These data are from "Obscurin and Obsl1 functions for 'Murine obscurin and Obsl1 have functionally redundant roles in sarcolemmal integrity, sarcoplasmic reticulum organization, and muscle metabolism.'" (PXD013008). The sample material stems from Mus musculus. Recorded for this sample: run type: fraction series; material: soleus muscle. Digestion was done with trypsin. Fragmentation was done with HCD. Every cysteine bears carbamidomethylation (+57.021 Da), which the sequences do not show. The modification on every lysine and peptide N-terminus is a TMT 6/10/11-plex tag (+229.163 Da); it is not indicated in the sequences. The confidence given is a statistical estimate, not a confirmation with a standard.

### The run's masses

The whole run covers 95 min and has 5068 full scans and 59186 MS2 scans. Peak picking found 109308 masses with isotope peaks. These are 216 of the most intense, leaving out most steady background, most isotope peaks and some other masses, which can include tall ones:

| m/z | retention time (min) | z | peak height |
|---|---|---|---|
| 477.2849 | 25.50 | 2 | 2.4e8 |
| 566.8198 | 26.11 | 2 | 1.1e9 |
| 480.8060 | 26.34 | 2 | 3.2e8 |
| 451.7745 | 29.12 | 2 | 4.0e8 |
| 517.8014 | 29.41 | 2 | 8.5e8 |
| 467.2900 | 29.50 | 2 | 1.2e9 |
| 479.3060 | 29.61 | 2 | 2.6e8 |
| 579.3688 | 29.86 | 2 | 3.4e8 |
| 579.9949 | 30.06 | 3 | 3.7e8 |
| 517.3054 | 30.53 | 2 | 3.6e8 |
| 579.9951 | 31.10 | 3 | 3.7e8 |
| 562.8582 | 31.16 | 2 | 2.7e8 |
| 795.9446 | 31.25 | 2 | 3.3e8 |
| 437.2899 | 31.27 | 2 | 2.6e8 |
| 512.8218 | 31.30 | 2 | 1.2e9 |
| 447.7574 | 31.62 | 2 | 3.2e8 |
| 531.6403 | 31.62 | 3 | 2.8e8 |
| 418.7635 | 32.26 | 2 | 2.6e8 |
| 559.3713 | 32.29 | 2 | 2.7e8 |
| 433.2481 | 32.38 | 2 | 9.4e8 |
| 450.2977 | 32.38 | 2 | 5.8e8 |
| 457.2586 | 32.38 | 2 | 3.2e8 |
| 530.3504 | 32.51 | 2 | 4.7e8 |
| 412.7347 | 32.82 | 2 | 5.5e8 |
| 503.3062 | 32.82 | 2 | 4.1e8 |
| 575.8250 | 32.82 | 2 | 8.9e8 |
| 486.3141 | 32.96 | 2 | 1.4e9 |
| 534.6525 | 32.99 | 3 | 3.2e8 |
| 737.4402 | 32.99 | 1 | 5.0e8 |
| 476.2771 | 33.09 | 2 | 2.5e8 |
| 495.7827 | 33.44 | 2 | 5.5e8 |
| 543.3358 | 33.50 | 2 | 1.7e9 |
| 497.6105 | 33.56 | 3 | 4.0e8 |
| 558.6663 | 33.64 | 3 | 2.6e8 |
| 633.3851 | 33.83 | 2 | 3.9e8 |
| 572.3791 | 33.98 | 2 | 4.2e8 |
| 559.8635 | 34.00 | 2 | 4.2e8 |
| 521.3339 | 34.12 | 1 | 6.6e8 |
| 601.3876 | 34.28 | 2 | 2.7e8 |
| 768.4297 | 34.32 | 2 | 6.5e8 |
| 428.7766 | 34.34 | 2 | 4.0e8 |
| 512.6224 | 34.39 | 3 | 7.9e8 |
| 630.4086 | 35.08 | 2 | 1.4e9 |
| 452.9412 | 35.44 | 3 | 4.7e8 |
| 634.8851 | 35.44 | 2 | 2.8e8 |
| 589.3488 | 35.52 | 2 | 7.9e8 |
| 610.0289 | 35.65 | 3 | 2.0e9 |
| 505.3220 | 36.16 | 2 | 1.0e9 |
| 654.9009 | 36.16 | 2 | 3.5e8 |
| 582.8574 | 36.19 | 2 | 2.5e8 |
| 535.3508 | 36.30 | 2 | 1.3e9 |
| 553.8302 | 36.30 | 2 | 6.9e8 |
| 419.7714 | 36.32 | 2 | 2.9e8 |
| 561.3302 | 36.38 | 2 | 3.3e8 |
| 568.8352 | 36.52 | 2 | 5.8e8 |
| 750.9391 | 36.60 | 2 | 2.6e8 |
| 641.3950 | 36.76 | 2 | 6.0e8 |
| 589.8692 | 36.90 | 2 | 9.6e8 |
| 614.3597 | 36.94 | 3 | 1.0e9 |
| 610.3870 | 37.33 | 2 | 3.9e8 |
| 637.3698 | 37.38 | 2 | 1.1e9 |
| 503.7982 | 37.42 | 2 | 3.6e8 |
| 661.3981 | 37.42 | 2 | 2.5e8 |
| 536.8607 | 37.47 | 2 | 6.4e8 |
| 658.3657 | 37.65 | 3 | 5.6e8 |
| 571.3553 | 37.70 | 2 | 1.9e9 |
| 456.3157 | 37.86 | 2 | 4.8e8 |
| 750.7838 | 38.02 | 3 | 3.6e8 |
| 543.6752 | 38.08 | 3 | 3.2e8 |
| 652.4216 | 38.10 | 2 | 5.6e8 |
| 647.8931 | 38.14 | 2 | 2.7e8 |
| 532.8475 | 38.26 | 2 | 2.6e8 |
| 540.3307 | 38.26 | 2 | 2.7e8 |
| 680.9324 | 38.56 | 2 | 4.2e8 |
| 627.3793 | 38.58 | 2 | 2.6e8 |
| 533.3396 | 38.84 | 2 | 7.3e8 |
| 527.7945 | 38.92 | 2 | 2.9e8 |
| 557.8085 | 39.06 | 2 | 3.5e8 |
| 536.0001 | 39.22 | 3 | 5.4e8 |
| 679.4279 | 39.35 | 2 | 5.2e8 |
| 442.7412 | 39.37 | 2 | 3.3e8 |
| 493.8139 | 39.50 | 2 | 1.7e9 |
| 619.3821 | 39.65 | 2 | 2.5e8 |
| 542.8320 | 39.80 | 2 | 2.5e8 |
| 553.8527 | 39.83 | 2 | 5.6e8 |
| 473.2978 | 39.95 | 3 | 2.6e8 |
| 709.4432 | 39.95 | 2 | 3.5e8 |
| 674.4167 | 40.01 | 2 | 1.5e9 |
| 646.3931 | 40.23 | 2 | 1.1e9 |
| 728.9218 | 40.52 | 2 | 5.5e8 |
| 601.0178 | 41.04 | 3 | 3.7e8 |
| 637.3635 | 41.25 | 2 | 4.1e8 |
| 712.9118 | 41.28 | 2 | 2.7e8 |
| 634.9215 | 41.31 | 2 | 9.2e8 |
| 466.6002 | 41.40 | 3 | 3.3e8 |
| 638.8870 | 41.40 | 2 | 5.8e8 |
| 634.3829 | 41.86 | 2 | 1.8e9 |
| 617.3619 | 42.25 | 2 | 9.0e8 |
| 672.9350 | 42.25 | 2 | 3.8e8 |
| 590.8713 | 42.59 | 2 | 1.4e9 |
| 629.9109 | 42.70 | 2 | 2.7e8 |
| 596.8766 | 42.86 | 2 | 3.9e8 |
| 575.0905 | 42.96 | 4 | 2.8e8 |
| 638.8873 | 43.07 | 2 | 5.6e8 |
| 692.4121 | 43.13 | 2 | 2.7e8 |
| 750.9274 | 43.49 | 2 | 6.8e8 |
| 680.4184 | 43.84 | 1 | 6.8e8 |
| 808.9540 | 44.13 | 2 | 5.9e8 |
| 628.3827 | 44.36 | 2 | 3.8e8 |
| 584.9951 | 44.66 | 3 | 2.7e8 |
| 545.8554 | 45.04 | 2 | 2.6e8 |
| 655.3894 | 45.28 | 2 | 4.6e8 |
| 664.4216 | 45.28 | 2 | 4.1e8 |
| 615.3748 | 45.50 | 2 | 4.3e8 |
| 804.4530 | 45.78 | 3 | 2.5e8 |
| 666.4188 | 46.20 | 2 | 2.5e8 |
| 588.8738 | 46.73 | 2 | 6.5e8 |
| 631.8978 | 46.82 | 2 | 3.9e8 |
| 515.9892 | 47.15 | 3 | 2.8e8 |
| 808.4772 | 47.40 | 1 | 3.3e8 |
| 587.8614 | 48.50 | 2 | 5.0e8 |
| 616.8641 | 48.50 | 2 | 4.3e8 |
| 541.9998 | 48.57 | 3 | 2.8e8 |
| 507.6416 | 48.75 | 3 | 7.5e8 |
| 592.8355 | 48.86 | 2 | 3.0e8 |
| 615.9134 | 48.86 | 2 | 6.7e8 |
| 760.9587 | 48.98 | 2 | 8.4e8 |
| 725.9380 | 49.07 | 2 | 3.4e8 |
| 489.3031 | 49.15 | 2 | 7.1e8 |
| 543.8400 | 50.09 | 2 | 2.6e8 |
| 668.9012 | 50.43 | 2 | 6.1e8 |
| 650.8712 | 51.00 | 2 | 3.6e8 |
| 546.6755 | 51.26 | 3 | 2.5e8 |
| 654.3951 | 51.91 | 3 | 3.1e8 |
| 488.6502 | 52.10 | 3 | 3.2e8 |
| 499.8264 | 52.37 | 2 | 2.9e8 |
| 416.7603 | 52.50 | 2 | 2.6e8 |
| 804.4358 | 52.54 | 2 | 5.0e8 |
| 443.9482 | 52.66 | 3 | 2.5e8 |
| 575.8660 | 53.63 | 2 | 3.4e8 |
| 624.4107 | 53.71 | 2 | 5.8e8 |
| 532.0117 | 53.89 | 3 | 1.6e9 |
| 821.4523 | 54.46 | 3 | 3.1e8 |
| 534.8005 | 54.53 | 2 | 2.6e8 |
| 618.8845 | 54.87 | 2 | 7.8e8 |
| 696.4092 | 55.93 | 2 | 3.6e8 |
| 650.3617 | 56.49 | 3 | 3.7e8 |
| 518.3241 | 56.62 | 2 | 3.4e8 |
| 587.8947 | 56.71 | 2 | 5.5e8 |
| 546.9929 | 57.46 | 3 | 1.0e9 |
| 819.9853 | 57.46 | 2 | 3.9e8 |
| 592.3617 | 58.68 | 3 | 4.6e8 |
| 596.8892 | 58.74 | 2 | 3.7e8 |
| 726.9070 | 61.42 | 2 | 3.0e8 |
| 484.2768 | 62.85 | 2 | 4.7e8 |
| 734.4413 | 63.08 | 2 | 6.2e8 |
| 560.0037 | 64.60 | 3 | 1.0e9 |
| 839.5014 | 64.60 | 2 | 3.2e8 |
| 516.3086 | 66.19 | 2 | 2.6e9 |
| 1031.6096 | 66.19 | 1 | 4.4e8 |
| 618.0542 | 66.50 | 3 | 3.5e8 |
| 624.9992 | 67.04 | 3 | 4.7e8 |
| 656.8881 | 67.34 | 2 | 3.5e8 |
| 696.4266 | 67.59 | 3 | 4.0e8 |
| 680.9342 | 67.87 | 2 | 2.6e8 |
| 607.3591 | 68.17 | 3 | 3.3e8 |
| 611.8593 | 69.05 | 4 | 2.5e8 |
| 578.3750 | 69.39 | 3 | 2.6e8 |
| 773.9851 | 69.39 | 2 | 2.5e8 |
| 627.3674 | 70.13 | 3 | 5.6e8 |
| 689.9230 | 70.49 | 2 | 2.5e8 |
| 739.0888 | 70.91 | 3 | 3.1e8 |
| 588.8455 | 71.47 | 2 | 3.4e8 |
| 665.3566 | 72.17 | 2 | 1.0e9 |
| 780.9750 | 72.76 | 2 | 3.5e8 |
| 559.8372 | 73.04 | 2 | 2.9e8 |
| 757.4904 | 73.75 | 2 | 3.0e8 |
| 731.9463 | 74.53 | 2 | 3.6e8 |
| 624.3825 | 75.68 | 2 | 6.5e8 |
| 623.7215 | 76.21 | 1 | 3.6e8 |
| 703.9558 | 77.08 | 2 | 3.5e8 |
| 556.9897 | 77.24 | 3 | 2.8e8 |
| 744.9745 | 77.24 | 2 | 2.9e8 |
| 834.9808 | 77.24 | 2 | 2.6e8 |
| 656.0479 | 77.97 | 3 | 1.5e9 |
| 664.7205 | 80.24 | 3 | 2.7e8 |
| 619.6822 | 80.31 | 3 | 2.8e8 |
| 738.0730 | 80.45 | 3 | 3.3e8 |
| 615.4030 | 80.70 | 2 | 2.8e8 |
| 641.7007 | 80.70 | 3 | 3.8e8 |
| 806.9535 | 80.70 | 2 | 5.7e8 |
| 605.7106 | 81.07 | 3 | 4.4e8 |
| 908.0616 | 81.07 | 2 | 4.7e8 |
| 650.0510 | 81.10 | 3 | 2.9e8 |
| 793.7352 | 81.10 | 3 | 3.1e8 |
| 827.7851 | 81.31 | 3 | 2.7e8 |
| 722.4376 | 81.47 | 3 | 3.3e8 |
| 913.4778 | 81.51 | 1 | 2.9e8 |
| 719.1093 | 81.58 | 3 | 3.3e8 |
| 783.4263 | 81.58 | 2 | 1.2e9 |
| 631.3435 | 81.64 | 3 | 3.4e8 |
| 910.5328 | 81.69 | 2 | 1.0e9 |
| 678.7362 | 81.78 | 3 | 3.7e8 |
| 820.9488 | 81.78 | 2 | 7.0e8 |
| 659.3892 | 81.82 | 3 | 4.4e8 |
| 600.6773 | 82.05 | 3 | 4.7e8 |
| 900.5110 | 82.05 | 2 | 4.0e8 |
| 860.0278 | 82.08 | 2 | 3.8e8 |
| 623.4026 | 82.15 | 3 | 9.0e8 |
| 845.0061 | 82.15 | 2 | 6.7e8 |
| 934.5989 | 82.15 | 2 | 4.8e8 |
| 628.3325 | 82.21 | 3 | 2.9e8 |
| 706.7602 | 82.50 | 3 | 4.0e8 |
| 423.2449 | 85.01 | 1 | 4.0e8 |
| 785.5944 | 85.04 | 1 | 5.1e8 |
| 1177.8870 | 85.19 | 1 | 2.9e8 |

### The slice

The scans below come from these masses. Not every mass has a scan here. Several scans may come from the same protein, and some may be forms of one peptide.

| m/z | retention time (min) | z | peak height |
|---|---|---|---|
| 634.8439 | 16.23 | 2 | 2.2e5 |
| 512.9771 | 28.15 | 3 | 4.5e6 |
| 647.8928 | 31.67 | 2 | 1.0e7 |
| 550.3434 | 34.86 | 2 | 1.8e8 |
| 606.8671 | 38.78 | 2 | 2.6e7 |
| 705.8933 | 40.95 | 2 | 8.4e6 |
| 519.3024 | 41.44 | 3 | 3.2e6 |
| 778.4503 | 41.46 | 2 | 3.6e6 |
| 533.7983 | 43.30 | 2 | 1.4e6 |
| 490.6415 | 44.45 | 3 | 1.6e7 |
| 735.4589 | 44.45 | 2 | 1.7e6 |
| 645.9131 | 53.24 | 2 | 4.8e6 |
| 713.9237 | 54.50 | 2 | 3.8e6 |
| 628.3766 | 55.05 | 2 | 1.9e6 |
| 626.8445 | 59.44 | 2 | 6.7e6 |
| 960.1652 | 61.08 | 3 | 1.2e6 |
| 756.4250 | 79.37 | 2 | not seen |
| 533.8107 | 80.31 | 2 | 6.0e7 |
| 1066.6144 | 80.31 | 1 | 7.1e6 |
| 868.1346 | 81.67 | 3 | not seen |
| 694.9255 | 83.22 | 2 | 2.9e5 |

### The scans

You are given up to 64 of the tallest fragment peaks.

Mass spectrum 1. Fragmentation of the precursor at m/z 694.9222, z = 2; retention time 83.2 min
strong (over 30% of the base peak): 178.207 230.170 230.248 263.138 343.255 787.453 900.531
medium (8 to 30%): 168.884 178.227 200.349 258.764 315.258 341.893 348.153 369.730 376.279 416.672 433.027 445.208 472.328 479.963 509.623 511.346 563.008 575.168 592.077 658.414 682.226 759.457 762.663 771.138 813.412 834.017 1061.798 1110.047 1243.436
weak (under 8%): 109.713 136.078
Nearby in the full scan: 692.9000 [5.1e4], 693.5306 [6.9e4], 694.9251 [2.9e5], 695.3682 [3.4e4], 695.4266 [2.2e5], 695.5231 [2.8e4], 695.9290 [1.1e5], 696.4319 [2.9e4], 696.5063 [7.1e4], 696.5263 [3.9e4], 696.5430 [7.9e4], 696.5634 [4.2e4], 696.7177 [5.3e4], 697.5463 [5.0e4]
Ions assigned:
cleaved tag 230.17
y2 263.14
a1 315.26
b1 343.26
internal AFE 348.15
internal PAFE 445.21
b3 511.35
b4 658.41
a5 759.46
b5 787.45
b6 900.53
Best hit: LPAFELLIPF (high, 99%)
Protein: NLR family member X1 (Nlrx1, Q3TL44)

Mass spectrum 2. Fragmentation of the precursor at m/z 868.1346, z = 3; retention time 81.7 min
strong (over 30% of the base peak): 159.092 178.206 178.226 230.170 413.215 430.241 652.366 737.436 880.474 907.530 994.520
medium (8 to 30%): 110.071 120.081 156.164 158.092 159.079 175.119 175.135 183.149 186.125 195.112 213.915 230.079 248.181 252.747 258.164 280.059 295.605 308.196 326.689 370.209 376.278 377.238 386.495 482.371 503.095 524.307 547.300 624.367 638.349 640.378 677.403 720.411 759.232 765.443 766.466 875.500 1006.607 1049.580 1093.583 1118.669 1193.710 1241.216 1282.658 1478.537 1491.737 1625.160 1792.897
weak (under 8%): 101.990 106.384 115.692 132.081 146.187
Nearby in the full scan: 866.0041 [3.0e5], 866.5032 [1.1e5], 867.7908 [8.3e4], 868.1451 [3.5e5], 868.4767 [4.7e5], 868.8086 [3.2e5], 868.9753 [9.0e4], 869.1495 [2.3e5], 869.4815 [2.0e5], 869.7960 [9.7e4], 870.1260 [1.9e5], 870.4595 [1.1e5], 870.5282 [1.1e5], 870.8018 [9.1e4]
Ions assigned:
immonium F 120.08
y1-NH3 158.09
immonium W 159.09
y1 175.12
internal PP 195.11
internal DN 230.08
cleaved tag 230.17
internal LPP 308.20
b1 377.24
y4-NH3 413.22
y4 430.24
b2 524.31
a3 624.37
y6 640.38
b3 652.37
y7-NH3 720.41
y7 737.44
b4 765.44
b5 880.47
y9 907.53
b6 994.52
y10 1006.61
b7 1093.58
Best hit: FFQLDNVTSEWVGLPPLPSAR (high, 99%)
Protein: Kelch-like protein 41 (Klhl41, A2AUC9)

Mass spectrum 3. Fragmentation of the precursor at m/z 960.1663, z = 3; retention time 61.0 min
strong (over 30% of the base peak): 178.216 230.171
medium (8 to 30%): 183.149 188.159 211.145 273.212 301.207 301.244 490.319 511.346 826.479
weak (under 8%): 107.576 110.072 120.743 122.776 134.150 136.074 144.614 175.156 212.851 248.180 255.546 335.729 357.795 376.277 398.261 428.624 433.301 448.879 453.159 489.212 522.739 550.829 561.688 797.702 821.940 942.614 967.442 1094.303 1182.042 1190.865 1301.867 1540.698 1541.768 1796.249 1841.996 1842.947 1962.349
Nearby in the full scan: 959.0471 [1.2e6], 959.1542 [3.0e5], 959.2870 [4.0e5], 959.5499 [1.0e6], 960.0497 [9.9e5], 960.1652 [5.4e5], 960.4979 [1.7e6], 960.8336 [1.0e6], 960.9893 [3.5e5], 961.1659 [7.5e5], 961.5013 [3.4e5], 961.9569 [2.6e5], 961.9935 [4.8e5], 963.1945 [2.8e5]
Ions assigned: -
Best hit: no peptide assigned

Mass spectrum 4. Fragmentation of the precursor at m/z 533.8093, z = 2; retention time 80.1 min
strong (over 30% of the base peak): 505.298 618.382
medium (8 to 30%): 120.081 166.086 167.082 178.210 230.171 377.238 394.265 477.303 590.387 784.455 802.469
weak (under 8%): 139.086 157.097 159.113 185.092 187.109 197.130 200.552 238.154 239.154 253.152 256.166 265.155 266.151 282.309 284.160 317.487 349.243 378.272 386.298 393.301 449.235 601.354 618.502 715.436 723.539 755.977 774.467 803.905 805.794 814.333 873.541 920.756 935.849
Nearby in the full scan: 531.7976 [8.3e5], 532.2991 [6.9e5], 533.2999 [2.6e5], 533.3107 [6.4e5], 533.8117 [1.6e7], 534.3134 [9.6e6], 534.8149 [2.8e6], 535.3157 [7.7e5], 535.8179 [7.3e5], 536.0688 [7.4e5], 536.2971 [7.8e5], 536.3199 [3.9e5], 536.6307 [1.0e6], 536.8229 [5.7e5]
Ions assigned:
immonium F 120.08
internal PS-CO 157.10
internal SV-CO 159.11
y1 166.09
internal PS-H2O 167.08
internal PS 185.09
internal SV 187.11
cleaved tag 230.17
y2 265.16
internal PSV-H2O 266.15
internal PSV 284.16
a1 349.24
b1 377.24
y4 449.24
a2 477.30
b2 505.30
a3 590.39
b3-NH3 601.35
b3 618.38
b4 715.44
a5 774.47
b5-H2O 784.46
b5 802.47
Best hit: FQIPSVF (high, 99%)
Protein: Kelch-like protein 41 (Klhl41, A2AUC9)

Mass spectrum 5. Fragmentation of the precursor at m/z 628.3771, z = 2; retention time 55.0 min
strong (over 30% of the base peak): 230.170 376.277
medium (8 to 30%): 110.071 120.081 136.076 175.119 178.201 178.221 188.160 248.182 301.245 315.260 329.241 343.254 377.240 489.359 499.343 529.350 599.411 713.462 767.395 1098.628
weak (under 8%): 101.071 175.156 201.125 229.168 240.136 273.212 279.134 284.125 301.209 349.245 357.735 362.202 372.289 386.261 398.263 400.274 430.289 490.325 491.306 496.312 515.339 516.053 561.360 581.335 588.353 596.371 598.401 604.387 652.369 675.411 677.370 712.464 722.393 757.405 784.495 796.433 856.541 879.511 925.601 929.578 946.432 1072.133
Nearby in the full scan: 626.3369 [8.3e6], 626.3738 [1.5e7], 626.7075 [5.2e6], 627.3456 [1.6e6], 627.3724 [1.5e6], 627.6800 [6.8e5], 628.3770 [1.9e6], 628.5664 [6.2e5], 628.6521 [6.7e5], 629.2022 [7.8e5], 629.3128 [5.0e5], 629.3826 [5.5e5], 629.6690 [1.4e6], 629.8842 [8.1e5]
Ions assigned:
immonium F 120.08
cleaved tag 230.17
a1 349.25
y1 376.28
b1 377.24
y2 489.36
a2 496.31
b3 581.34
y3 604.39
b4 652.37
y4 675.41
b5 767.40
y6 879.51
Best hit: FFGADLK (fairly high, 95%)
Protein: Calcium uptake protein 1, mitochondrial (Micu1, Q8VCX5)

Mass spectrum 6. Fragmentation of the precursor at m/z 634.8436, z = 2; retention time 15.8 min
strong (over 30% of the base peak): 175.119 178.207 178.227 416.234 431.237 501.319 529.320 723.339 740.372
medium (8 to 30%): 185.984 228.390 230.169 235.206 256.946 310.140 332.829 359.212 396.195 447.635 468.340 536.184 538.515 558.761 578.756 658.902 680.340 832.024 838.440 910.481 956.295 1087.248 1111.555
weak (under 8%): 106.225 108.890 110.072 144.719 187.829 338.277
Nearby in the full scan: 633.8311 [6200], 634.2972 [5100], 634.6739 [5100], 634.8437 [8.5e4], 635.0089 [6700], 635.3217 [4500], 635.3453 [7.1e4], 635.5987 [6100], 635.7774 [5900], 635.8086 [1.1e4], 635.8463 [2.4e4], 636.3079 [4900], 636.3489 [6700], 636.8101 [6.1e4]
Ions assigned:
y1 175.12
cleaved tag 230.17
internal PPD 310.14
b1 359.21
b2 416.23
y3 431.24
a3 501.32
b3 529.32
y6-NH3 723.34
y6 740.37
b6 838.44
y8 910.48
Best hit: EGIPPDQQR (high, 98%)
Protein: Ubiquitin-ribosomal protein eS31 fusion protein (Rps27a, P62983) (or a close relative)

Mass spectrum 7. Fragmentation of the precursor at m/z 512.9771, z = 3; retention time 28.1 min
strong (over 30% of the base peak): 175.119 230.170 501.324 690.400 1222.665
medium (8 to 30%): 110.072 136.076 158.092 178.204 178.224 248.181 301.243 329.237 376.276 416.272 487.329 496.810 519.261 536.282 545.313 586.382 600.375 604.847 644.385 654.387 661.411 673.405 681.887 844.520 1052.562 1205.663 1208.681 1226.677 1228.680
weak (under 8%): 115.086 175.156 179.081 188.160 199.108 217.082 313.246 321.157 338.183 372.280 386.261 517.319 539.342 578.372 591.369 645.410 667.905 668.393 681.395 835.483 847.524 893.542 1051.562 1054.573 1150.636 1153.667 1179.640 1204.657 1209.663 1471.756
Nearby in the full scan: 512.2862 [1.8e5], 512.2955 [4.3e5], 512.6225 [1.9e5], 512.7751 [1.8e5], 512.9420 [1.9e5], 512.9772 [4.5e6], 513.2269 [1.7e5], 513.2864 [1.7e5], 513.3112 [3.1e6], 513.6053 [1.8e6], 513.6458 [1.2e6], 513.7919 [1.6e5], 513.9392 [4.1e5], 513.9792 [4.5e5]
Ions assigned:
immonium Y 136.08
y1-NH3 158.09
y1 175.12
cleaved tag 230.17
a1 301.24
y2-NH3 321.16
b1 329.24
y2 338.18
b2 416.27
y6++ 496.81
b5++ 501.32
a3 517.32
y4-NH3 519.26
y4 536.28
b3 545.31
internal EVK 586.38
b7-H2O++ 591.37
b7++ 600.38
y8++ 604.85
b4 644.39
internal SEVK 673.41
y5 893.54
y8 1208.68
Best hit: VSEVKPTYR (high, 99%)
Protein: Transcriptional activator protein Pur-alpha (Pura, P42669)

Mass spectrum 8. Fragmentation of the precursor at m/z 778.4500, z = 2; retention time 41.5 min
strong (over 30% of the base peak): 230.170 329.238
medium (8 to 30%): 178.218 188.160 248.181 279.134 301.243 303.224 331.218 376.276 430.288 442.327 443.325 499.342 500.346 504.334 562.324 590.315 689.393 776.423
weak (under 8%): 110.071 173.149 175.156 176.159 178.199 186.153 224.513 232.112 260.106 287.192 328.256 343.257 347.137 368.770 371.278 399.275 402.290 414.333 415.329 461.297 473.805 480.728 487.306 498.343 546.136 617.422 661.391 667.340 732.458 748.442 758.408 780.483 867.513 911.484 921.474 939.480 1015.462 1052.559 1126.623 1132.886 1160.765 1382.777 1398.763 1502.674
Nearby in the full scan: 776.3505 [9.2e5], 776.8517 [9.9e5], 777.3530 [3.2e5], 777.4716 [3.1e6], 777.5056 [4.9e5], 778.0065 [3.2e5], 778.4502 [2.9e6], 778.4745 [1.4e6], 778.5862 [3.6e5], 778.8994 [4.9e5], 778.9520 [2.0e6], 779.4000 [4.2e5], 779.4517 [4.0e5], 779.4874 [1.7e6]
Ions assigned:
cleaved tag 230.17
a1 303.22
b1 331.22
internal CVS 347.14
y1 376.28
a2 402.29
b2 430.29
y2-NH3 487.31
y2 504.33
a3 562.32
b3 590.32
y3 617.42
a4 661.39
b4 689.39
b5-H2O 758.41
b5 776.42
y4 780.48
y5 867.51
a6 911.48
b6-H2O 921.47
b6 939.48
b7 1052.56
y7 1126.62
Best hit: TVCVSYLQK (high, 99%)
Protein: Kelch-like protein 41 (Klhl41, A2AUC9)

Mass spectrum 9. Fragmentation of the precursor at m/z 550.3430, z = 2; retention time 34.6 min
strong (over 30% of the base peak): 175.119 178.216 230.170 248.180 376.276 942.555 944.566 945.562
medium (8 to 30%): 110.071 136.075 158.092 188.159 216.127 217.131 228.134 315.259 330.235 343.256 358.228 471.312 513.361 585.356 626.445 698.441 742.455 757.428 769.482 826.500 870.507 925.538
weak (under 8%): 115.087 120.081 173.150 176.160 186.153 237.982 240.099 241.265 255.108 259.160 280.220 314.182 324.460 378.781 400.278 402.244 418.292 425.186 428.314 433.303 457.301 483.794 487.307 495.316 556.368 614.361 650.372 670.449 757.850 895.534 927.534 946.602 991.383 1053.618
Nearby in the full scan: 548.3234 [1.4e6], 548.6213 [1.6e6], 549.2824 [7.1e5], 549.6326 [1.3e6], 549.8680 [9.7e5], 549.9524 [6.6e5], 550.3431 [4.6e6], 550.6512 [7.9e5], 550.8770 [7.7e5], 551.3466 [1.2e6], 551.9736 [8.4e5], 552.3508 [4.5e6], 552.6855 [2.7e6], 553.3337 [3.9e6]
Ions assigned:
y1-NH3 158.09
y1 175.12
internal AGV 228.13
cleaved tag 230.17
y3-NH3 314.18
a1 330.24
b1 358.23
y4 402.24
b2 471.31
b3 585.36
a4 670.45
b4 698.44
y7 742.46
b5 769.48
b6 826.50
Best hit: QLNLAGVR (high, 99%)
Protein: NLR family member X1 (Nlrx1, Q3TL44)

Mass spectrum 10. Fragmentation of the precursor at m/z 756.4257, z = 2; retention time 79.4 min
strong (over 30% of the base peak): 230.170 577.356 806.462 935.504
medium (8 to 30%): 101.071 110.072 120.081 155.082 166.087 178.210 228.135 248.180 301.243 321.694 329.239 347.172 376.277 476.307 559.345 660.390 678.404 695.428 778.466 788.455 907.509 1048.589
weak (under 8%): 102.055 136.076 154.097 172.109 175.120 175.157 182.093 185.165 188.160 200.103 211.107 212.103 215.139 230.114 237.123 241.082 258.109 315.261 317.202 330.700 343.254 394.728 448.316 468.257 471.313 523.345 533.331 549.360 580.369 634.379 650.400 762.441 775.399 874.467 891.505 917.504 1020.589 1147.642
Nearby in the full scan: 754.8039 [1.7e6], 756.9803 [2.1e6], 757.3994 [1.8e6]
Ions assigned:
immonium Q 101.07
immonium E 102.06
immonium F 120.08
y1 166.09
internal QA-CO 172.11
internal QA 200.10
internal TQ-H2O 212.10
internal VQ 228.14
internal TQ 230.11
cleaved tag 230.17
y2 237.12
internal QE 258.11
a1 301.24
b1 329.24
y3-H2O 347.17
a2 448.32
b2 476.31
a3 549.36
b3-H2O 559.35
b3 577.36
b4-H2O 660.39
b4 678.40
a5 778.47
b5-H2O 788.46
b5 806.46
a6 907.51
b6 935.50
a7 1020.59
b7 1048.59
Best hit: VFTTQELVQAF (fairly high, 90%)
Protein: Activator of 90 kDa heat shock protein ATPase homolog 1 (Ahsa1, Q8BK64)

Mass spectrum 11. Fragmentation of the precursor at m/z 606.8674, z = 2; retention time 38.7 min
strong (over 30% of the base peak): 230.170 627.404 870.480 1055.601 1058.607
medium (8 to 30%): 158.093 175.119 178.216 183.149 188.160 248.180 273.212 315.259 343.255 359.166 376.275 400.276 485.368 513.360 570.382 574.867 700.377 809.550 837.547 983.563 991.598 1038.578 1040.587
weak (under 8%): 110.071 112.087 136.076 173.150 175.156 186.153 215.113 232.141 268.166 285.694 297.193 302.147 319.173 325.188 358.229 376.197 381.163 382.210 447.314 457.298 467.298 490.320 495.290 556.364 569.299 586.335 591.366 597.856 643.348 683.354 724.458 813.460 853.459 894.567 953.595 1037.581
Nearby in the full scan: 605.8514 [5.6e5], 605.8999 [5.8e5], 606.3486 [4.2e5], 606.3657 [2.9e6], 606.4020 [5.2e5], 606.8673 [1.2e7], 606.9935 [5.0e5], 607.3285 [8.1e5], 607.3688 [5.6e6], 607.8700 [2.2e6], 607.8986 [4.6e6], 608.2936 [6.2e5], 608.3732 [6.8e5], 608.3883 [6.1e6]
Ions assigned:
immonium R-NH3 112.09
y1-NH3 158.09
y1 175.12
y2-NH3 215.11
cleaved tag 230.17
y2 232.14
internal GPI 268.17
y3-NH3 302.15
a1 315.26
y3 319.17
internal LGGP 325.19
b1 343.26
y4-NH3 359.17
y4 376.20
b2 400.28
a3 485.37
b3 513.36
y6-NH3 569.30
b4 570.38
y6 586.34
precursor-H2O++ 597.86
b5 627.40
y7 643.35
y8-NH3 683.35
y8 700.38
b6 724.46
a7 809.55
y9 813.46
b7 837.55
y10-NH3 853.46
y10 870.48
b8 894.57
Best hit: LGLGGPIGSGR (high, 99%)
Protein: Epimerase family protein SDR39U1 (Sdr39u1, Q5M8N4)

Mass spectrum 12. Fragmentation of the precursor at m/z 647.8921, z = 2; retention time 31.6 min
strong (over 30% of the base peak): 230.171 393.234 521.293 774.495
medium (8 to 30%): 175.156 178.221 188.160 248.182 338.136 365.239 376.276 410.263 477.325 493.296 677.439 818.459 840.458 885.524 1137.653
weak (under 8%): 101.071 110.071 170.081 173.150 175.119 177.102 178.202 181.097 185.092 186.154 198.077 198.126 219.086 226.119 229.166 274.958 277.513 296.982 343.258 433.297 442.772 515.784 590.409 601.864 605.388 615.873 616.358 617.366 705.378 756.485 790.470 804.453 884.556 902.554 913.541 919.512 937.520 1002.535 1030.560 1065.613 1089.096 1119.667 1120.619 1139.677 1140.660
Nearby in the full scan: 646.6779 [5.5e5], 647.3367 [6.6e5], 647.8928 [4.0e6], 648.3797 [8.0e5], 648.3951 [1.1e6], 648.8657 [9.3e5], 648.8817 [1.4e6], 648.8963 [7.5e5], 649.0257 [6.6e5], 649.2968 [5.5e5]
Ions assigned:
immonium Q 101.07
internal PS 185.09
internal QP-CO 198.13
internal QP 226.12
cleaved tag 230.17
a1 365.24
y1 376.28
b1 393.23
y6-H2O++ 442.77
y2 477.33
a2 493.30
b2 521.29
y3 590.41
y4 677.44
b4 705.38
y5-H2O 756.49
y5 774.50
a5 790.47
b5 818.46
y6-NH3 885.52
y6 902.55
b6 919.51
Best hit: YQPSLTK (high, 99%)
Protein: Epimerase family protein SDR39U1 (Sdr39u1, Q5M8N4)

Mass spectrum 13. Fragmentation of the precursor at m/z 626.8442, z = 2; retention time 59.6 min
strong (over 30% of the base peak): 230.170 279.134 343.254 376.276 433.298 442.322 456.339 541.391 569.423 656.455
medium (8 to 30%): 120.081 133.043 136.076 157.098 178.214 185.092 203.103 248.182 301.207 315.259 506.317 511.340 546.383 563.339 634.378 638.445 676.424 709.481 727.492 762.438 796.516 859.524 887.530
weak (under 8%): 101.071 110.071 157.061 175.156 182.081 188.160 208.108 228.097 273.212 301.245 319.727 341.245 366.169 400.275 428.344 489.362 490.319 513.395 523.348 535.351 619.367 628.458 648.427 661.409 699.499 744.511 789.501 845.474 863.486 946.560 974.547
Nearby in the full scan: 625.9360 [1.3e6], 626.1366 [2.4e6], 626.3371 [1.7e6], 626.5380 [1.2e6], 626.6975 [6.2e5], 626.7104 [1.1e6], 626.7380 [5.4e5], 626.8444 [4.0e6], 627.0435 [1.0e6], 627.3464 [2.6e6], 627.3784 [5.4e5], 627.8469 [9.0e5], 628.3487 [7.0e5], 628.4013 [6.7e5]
Ions assigned:
immonium C(cam) 133.04
immonium Y 136.08
internal SP-CO 157.10
y1 182.08
internal SP 185.09
cleaved tag 230.17
y2 279.13
a1 315.26
b1 343.25
y3 366.17
a2 428.34
b2 456.34
b3 569.42
a4 628.46
b4-H2O 638.45
b4 656.46
a5 699.50
b5-H2O 709.48
b5 727.49
a6 859.52
b6 887.53
a7 946.56
b7 974.55
Best hit: LILSACSPY (high, 99%)
Protein: Kelch-like protein 41 (Klhl41, A2AUC9)

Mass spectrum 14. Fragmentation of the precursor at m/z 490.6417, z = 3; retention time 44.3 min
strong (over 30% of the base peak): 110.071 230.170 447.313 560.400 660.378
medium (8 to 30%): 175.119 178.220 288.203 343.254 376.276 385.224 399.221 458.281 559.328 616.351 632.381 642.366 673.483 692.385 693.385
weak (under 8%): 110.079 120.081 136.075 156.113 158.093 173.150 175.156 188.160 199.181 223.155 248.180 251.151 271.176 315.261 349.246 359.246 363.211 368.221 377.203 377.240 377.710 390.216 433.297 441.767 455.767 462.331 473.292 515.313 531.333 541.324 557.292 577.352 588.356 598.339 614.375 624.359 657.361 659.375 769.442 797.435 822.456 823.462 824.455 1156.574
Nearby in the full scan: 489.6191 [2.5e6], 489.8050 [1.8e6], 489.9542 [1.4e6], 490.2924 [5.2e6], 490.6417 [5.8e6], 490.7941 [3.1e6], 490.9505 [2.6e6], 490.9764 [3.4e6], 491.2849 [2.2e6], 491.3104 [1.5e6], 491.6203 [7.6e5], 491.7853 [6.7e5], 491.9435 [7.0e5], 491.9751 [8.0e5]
Ions assigned:
immonium H 110.07
internal HL-CO 223.16
cleaved tag 230.17
internal HL 251.15
a1 315.26
b1 343.25
y1-NH3 359.25
y1 376.28
b5-H2O++ 390.22
b5++ 399.22
y2 447.31
b6++ 455.77
b2 458.28
a3 531.33
b3-H2O 541.32
b3 559.33
y3 560.40
a4 632.38
b4-H2O 642.37
b4 660.38
y4 673.48
a5 769.44
b5 797.44
Best hit: LDTTHLLAK (high, 99%)
Protein: Epimerase family protein SDR39U1 (Sdr39u1, Q5M8N4)

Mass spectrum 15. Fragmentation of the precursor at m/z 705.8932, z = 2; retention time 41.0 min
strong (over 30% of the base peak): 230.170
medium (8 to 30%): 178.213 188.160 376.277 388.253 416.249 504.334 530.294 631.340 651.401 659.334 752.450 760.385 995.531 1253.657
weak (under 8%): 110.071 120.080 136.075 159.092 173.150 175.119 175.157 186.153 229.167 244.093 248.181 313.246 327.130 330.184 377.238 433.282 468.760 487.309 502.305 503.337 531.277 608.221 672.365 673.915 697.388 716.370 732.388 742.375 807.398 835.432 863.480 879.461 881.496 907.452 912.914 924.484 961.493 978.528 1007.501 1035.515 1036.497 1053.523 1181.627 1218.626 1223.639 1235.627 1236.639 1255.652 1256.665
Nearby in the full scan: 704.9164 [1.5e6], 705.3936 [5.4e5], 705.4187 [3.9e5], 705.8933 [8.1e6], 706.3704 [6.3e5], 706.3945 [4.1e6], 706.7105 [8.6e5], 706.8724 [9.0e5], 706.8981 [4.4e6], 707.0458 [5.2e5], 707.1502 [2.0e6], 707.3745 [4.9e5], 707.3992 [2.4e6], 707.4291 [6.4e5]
Ions assigned:
immonium F 120.08
immonium W 159.09
cleaved tag 230.17
y1 376.28
a1 388.25
b1 416.25
y2-NH3 487.31
a2 502.31
y2 504.33
b2 530.29
a3 631.34
y3 651.40
b3 659.33
precursor-NH3++ 697.39
a4 732.39
b4-H2O 742.38
y4 752.45
b4 760.39
y5-H2O 863.48
a5 879.46
y5 881.50
b5 907.45
y6 995.53
b6 1035.52
Best hit: WNETFQK (high, 99%)
Protein: Epimerase family protein SDR39U1 (Sdr39u1, Q5M8N4)

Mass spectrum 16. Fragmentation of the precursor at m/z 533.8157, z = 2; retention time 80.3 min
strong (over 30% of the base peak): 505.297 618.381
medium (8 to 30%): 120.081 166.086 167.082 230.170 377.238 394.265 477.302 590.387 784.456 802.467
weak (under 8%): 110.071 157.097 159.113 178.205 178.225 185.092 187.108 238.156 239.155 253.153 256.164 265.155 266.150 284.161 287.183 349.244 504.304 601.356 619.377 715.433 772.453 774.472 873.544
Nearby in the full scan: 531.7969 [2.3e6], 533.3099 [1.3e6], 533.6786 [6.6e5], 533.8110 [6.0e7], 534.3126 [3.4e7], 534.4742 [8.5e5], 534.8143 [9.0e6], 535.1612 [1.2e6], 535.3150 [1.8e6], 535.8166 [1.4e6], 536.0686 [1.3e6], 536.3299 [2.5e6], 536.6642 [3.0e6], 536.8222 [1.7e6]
The same precursor as scan 4 and at about the same time. Shared peaks include scan 4's b1, b2, b3, b4, b5, y1 and y2.
Ions assigned:
immonium F 120.08
internal PS-CO 157.10
internal SV-CO 159.11
y1 166.09
internal PS-H2O 167.08
internal PS 185.09
internal SV 187.11
cleaved tag 230.17
y2 265.16
internal PSV-H2O 266.15
internal PSV 284.16
a1 349.24
b1 377.24
a2 477.30
b2 505.30
a3 590.39
b3-NH3 601.36
b3 618.38
b4 715.43
a5 774.47
b5-H2O 784.46
b5 802.47
Best hit: FQIPSVF (fairly high, 90%)
Protein: Kelch-like protein 41 (Klhl41, A2AUC9)

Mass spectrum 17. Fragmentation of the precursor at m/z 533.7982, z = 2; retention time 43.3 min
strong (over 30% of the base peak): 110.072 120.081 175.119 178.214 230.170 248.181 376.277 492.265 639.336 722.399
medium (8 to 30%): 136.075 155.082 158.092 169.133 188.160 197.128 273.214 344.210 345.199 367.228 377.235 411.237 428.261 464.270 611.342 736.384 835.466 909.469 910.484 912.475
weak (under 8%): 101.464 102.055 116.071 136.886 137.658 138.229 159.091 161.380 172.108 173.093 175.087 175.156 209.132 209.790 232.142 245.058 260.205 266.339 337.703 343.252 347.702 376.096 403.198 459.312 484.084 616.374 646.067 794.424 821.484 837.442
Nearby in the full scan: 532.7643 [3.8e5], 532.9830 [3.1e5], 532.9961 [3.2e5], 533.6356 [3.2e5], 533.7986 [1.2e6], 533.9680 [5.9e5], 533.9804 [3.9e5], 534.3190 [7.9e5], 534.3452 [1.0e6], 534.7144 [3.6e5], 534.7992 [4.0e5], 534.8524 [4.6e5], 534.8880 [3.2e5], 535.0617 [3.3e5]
Ions assigned:
immonium F 120.08
y1-NH3 158.09
y1 175.12
cleaved tag 230.17
y2 232.14
b1 345.20
y4-NH3 411.24
y4 428.26
a2 464.27
b2 492.27
a3 611.34
b3 639.34
y6 722.40
b4 736.38
b5 835.47
Best hit: DFFPVGR (high, 99%)
Protein: Quinone oxidoreductase-like protein 1 (Cryzl1, Q921W4)

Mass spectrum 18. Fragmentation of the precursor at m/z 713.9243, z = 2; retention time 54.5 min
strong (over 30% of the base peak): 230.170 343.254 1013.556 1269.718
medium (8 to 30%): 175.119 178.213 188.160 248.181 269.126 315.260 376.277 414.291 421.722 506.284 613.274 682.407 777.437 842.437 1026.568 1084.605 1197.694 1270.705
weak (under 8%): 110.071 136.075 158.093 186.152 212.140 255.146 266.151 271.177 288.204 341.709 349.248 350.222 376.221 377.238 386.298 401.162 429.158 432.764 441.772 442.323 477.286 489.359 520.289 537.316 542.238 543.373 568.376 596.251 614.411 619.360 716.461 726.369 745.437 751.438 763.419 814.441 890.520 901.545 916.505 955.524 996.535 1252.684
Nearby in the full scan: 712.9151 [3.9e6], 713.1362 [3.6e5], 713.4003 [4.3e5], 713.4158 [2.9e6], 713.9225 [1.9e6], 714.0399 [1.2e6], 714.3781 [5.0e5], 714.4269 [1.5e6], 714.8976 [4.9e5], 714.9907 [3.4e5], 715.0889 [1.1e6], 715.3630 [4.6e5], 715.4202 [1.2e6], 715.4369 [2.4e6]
Ions assigned:
y1-NH3 158.09
y1 175.12
cleaved tag 230.17
internal PGN 269.13
y2-NH3 271.18
y2 288.20
a1 315.26
b1 343.25
a2 386.30
b2 414.29
internal PGNC 429.16
internal PGNCL 542.24
internal PGNCLA 613.27
b5 682.41
y6 745.44
a6 814.44
b6 842.44
y8 916.51
b7 955.52
y9-NH3 996.54
y9 1013.56
b8 1026.57
y10 1084.61
Best hit: LAPGNCLAILR (high, 99%)
Protein: Kelch-like protein 41 (Klhl41, A2AUC9)

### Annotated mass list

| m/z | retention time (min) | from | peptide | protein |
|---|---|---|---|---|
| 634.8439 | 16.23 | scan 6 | EGIPPDQQR | Rps27a (or a close relative) |
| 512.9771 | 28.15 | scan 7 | VSEVKPTYR | Pura |
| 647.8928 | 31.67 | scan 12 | YQPSLTK | Sdr39u1 |
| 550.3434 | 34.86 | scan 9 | QLNLAGVR | Nlrx1 |
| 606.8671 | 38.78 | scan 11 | LGLGGPIGSGR | Sdr39u1 |
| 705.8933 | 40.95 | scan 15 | WNETFQK | Sdr39u1 |
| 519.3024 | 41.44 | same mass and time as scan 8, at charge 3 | TVCVSYLQK | Klhl41 |
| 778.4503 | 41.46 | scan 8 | TVCVSYLQK | Klhl41 |
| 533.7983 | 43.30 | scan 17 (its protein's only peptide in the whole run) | DFFPVGR | Cryzl1 (rests on one peptide) |
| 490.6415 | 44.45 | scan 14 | LDTTHLLAK | Sdr39u1 |
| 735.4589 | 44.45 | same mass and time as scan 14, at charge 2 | LDTTHLLAK | Sdr39u1 |
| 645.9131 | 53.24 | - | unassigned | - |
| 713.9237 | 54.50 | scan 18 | LAPGNCLAILR | Klhl41 |
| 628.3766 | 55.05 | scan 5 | FFGADLK | Micu1 |
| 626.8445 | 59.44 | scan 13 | LILSACSPY | Klhl41 |
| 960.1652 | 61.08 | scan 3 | unassigned | - |
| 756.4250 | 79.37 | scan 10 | VFTTQELVQAF | Ahsa1 |
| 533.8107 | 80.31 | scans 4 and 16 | FQIPSVF | Klhl41 |
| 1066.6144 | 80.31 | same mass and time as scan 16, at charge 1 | FQIPSVF | Klhl41 |
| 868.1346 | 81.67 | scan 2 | FFQLDNVTSEWVGLPPLPSAR | Klhl41 |
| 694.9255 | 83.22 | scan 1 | LPAFELLIPF | Nlrx1 |

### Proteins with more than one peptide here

- Scans 1 and 9: 2 peptides of NLR family member X1 (Nlrx1, Q3TL44). These scans cover residues 188-197 and 700-707 of its 975 residues.
- Scans 2, 4, 8, 13, 16 and 18: 5 peptides of Kelch-like protein 41 (Klhl41, A2AUC9). These scans cover residues 49-57, 113-128, 130-140 and 368-388 of its 606 residues.
- Scans 11, 12, 14 and 15: 4 peptides of Epimerase family protein SDR39U1 (Sdr39u1, Q5M8N4). These scans cover residues 70-76, 83-91, 112-118 and 177-187 of its 293 residues.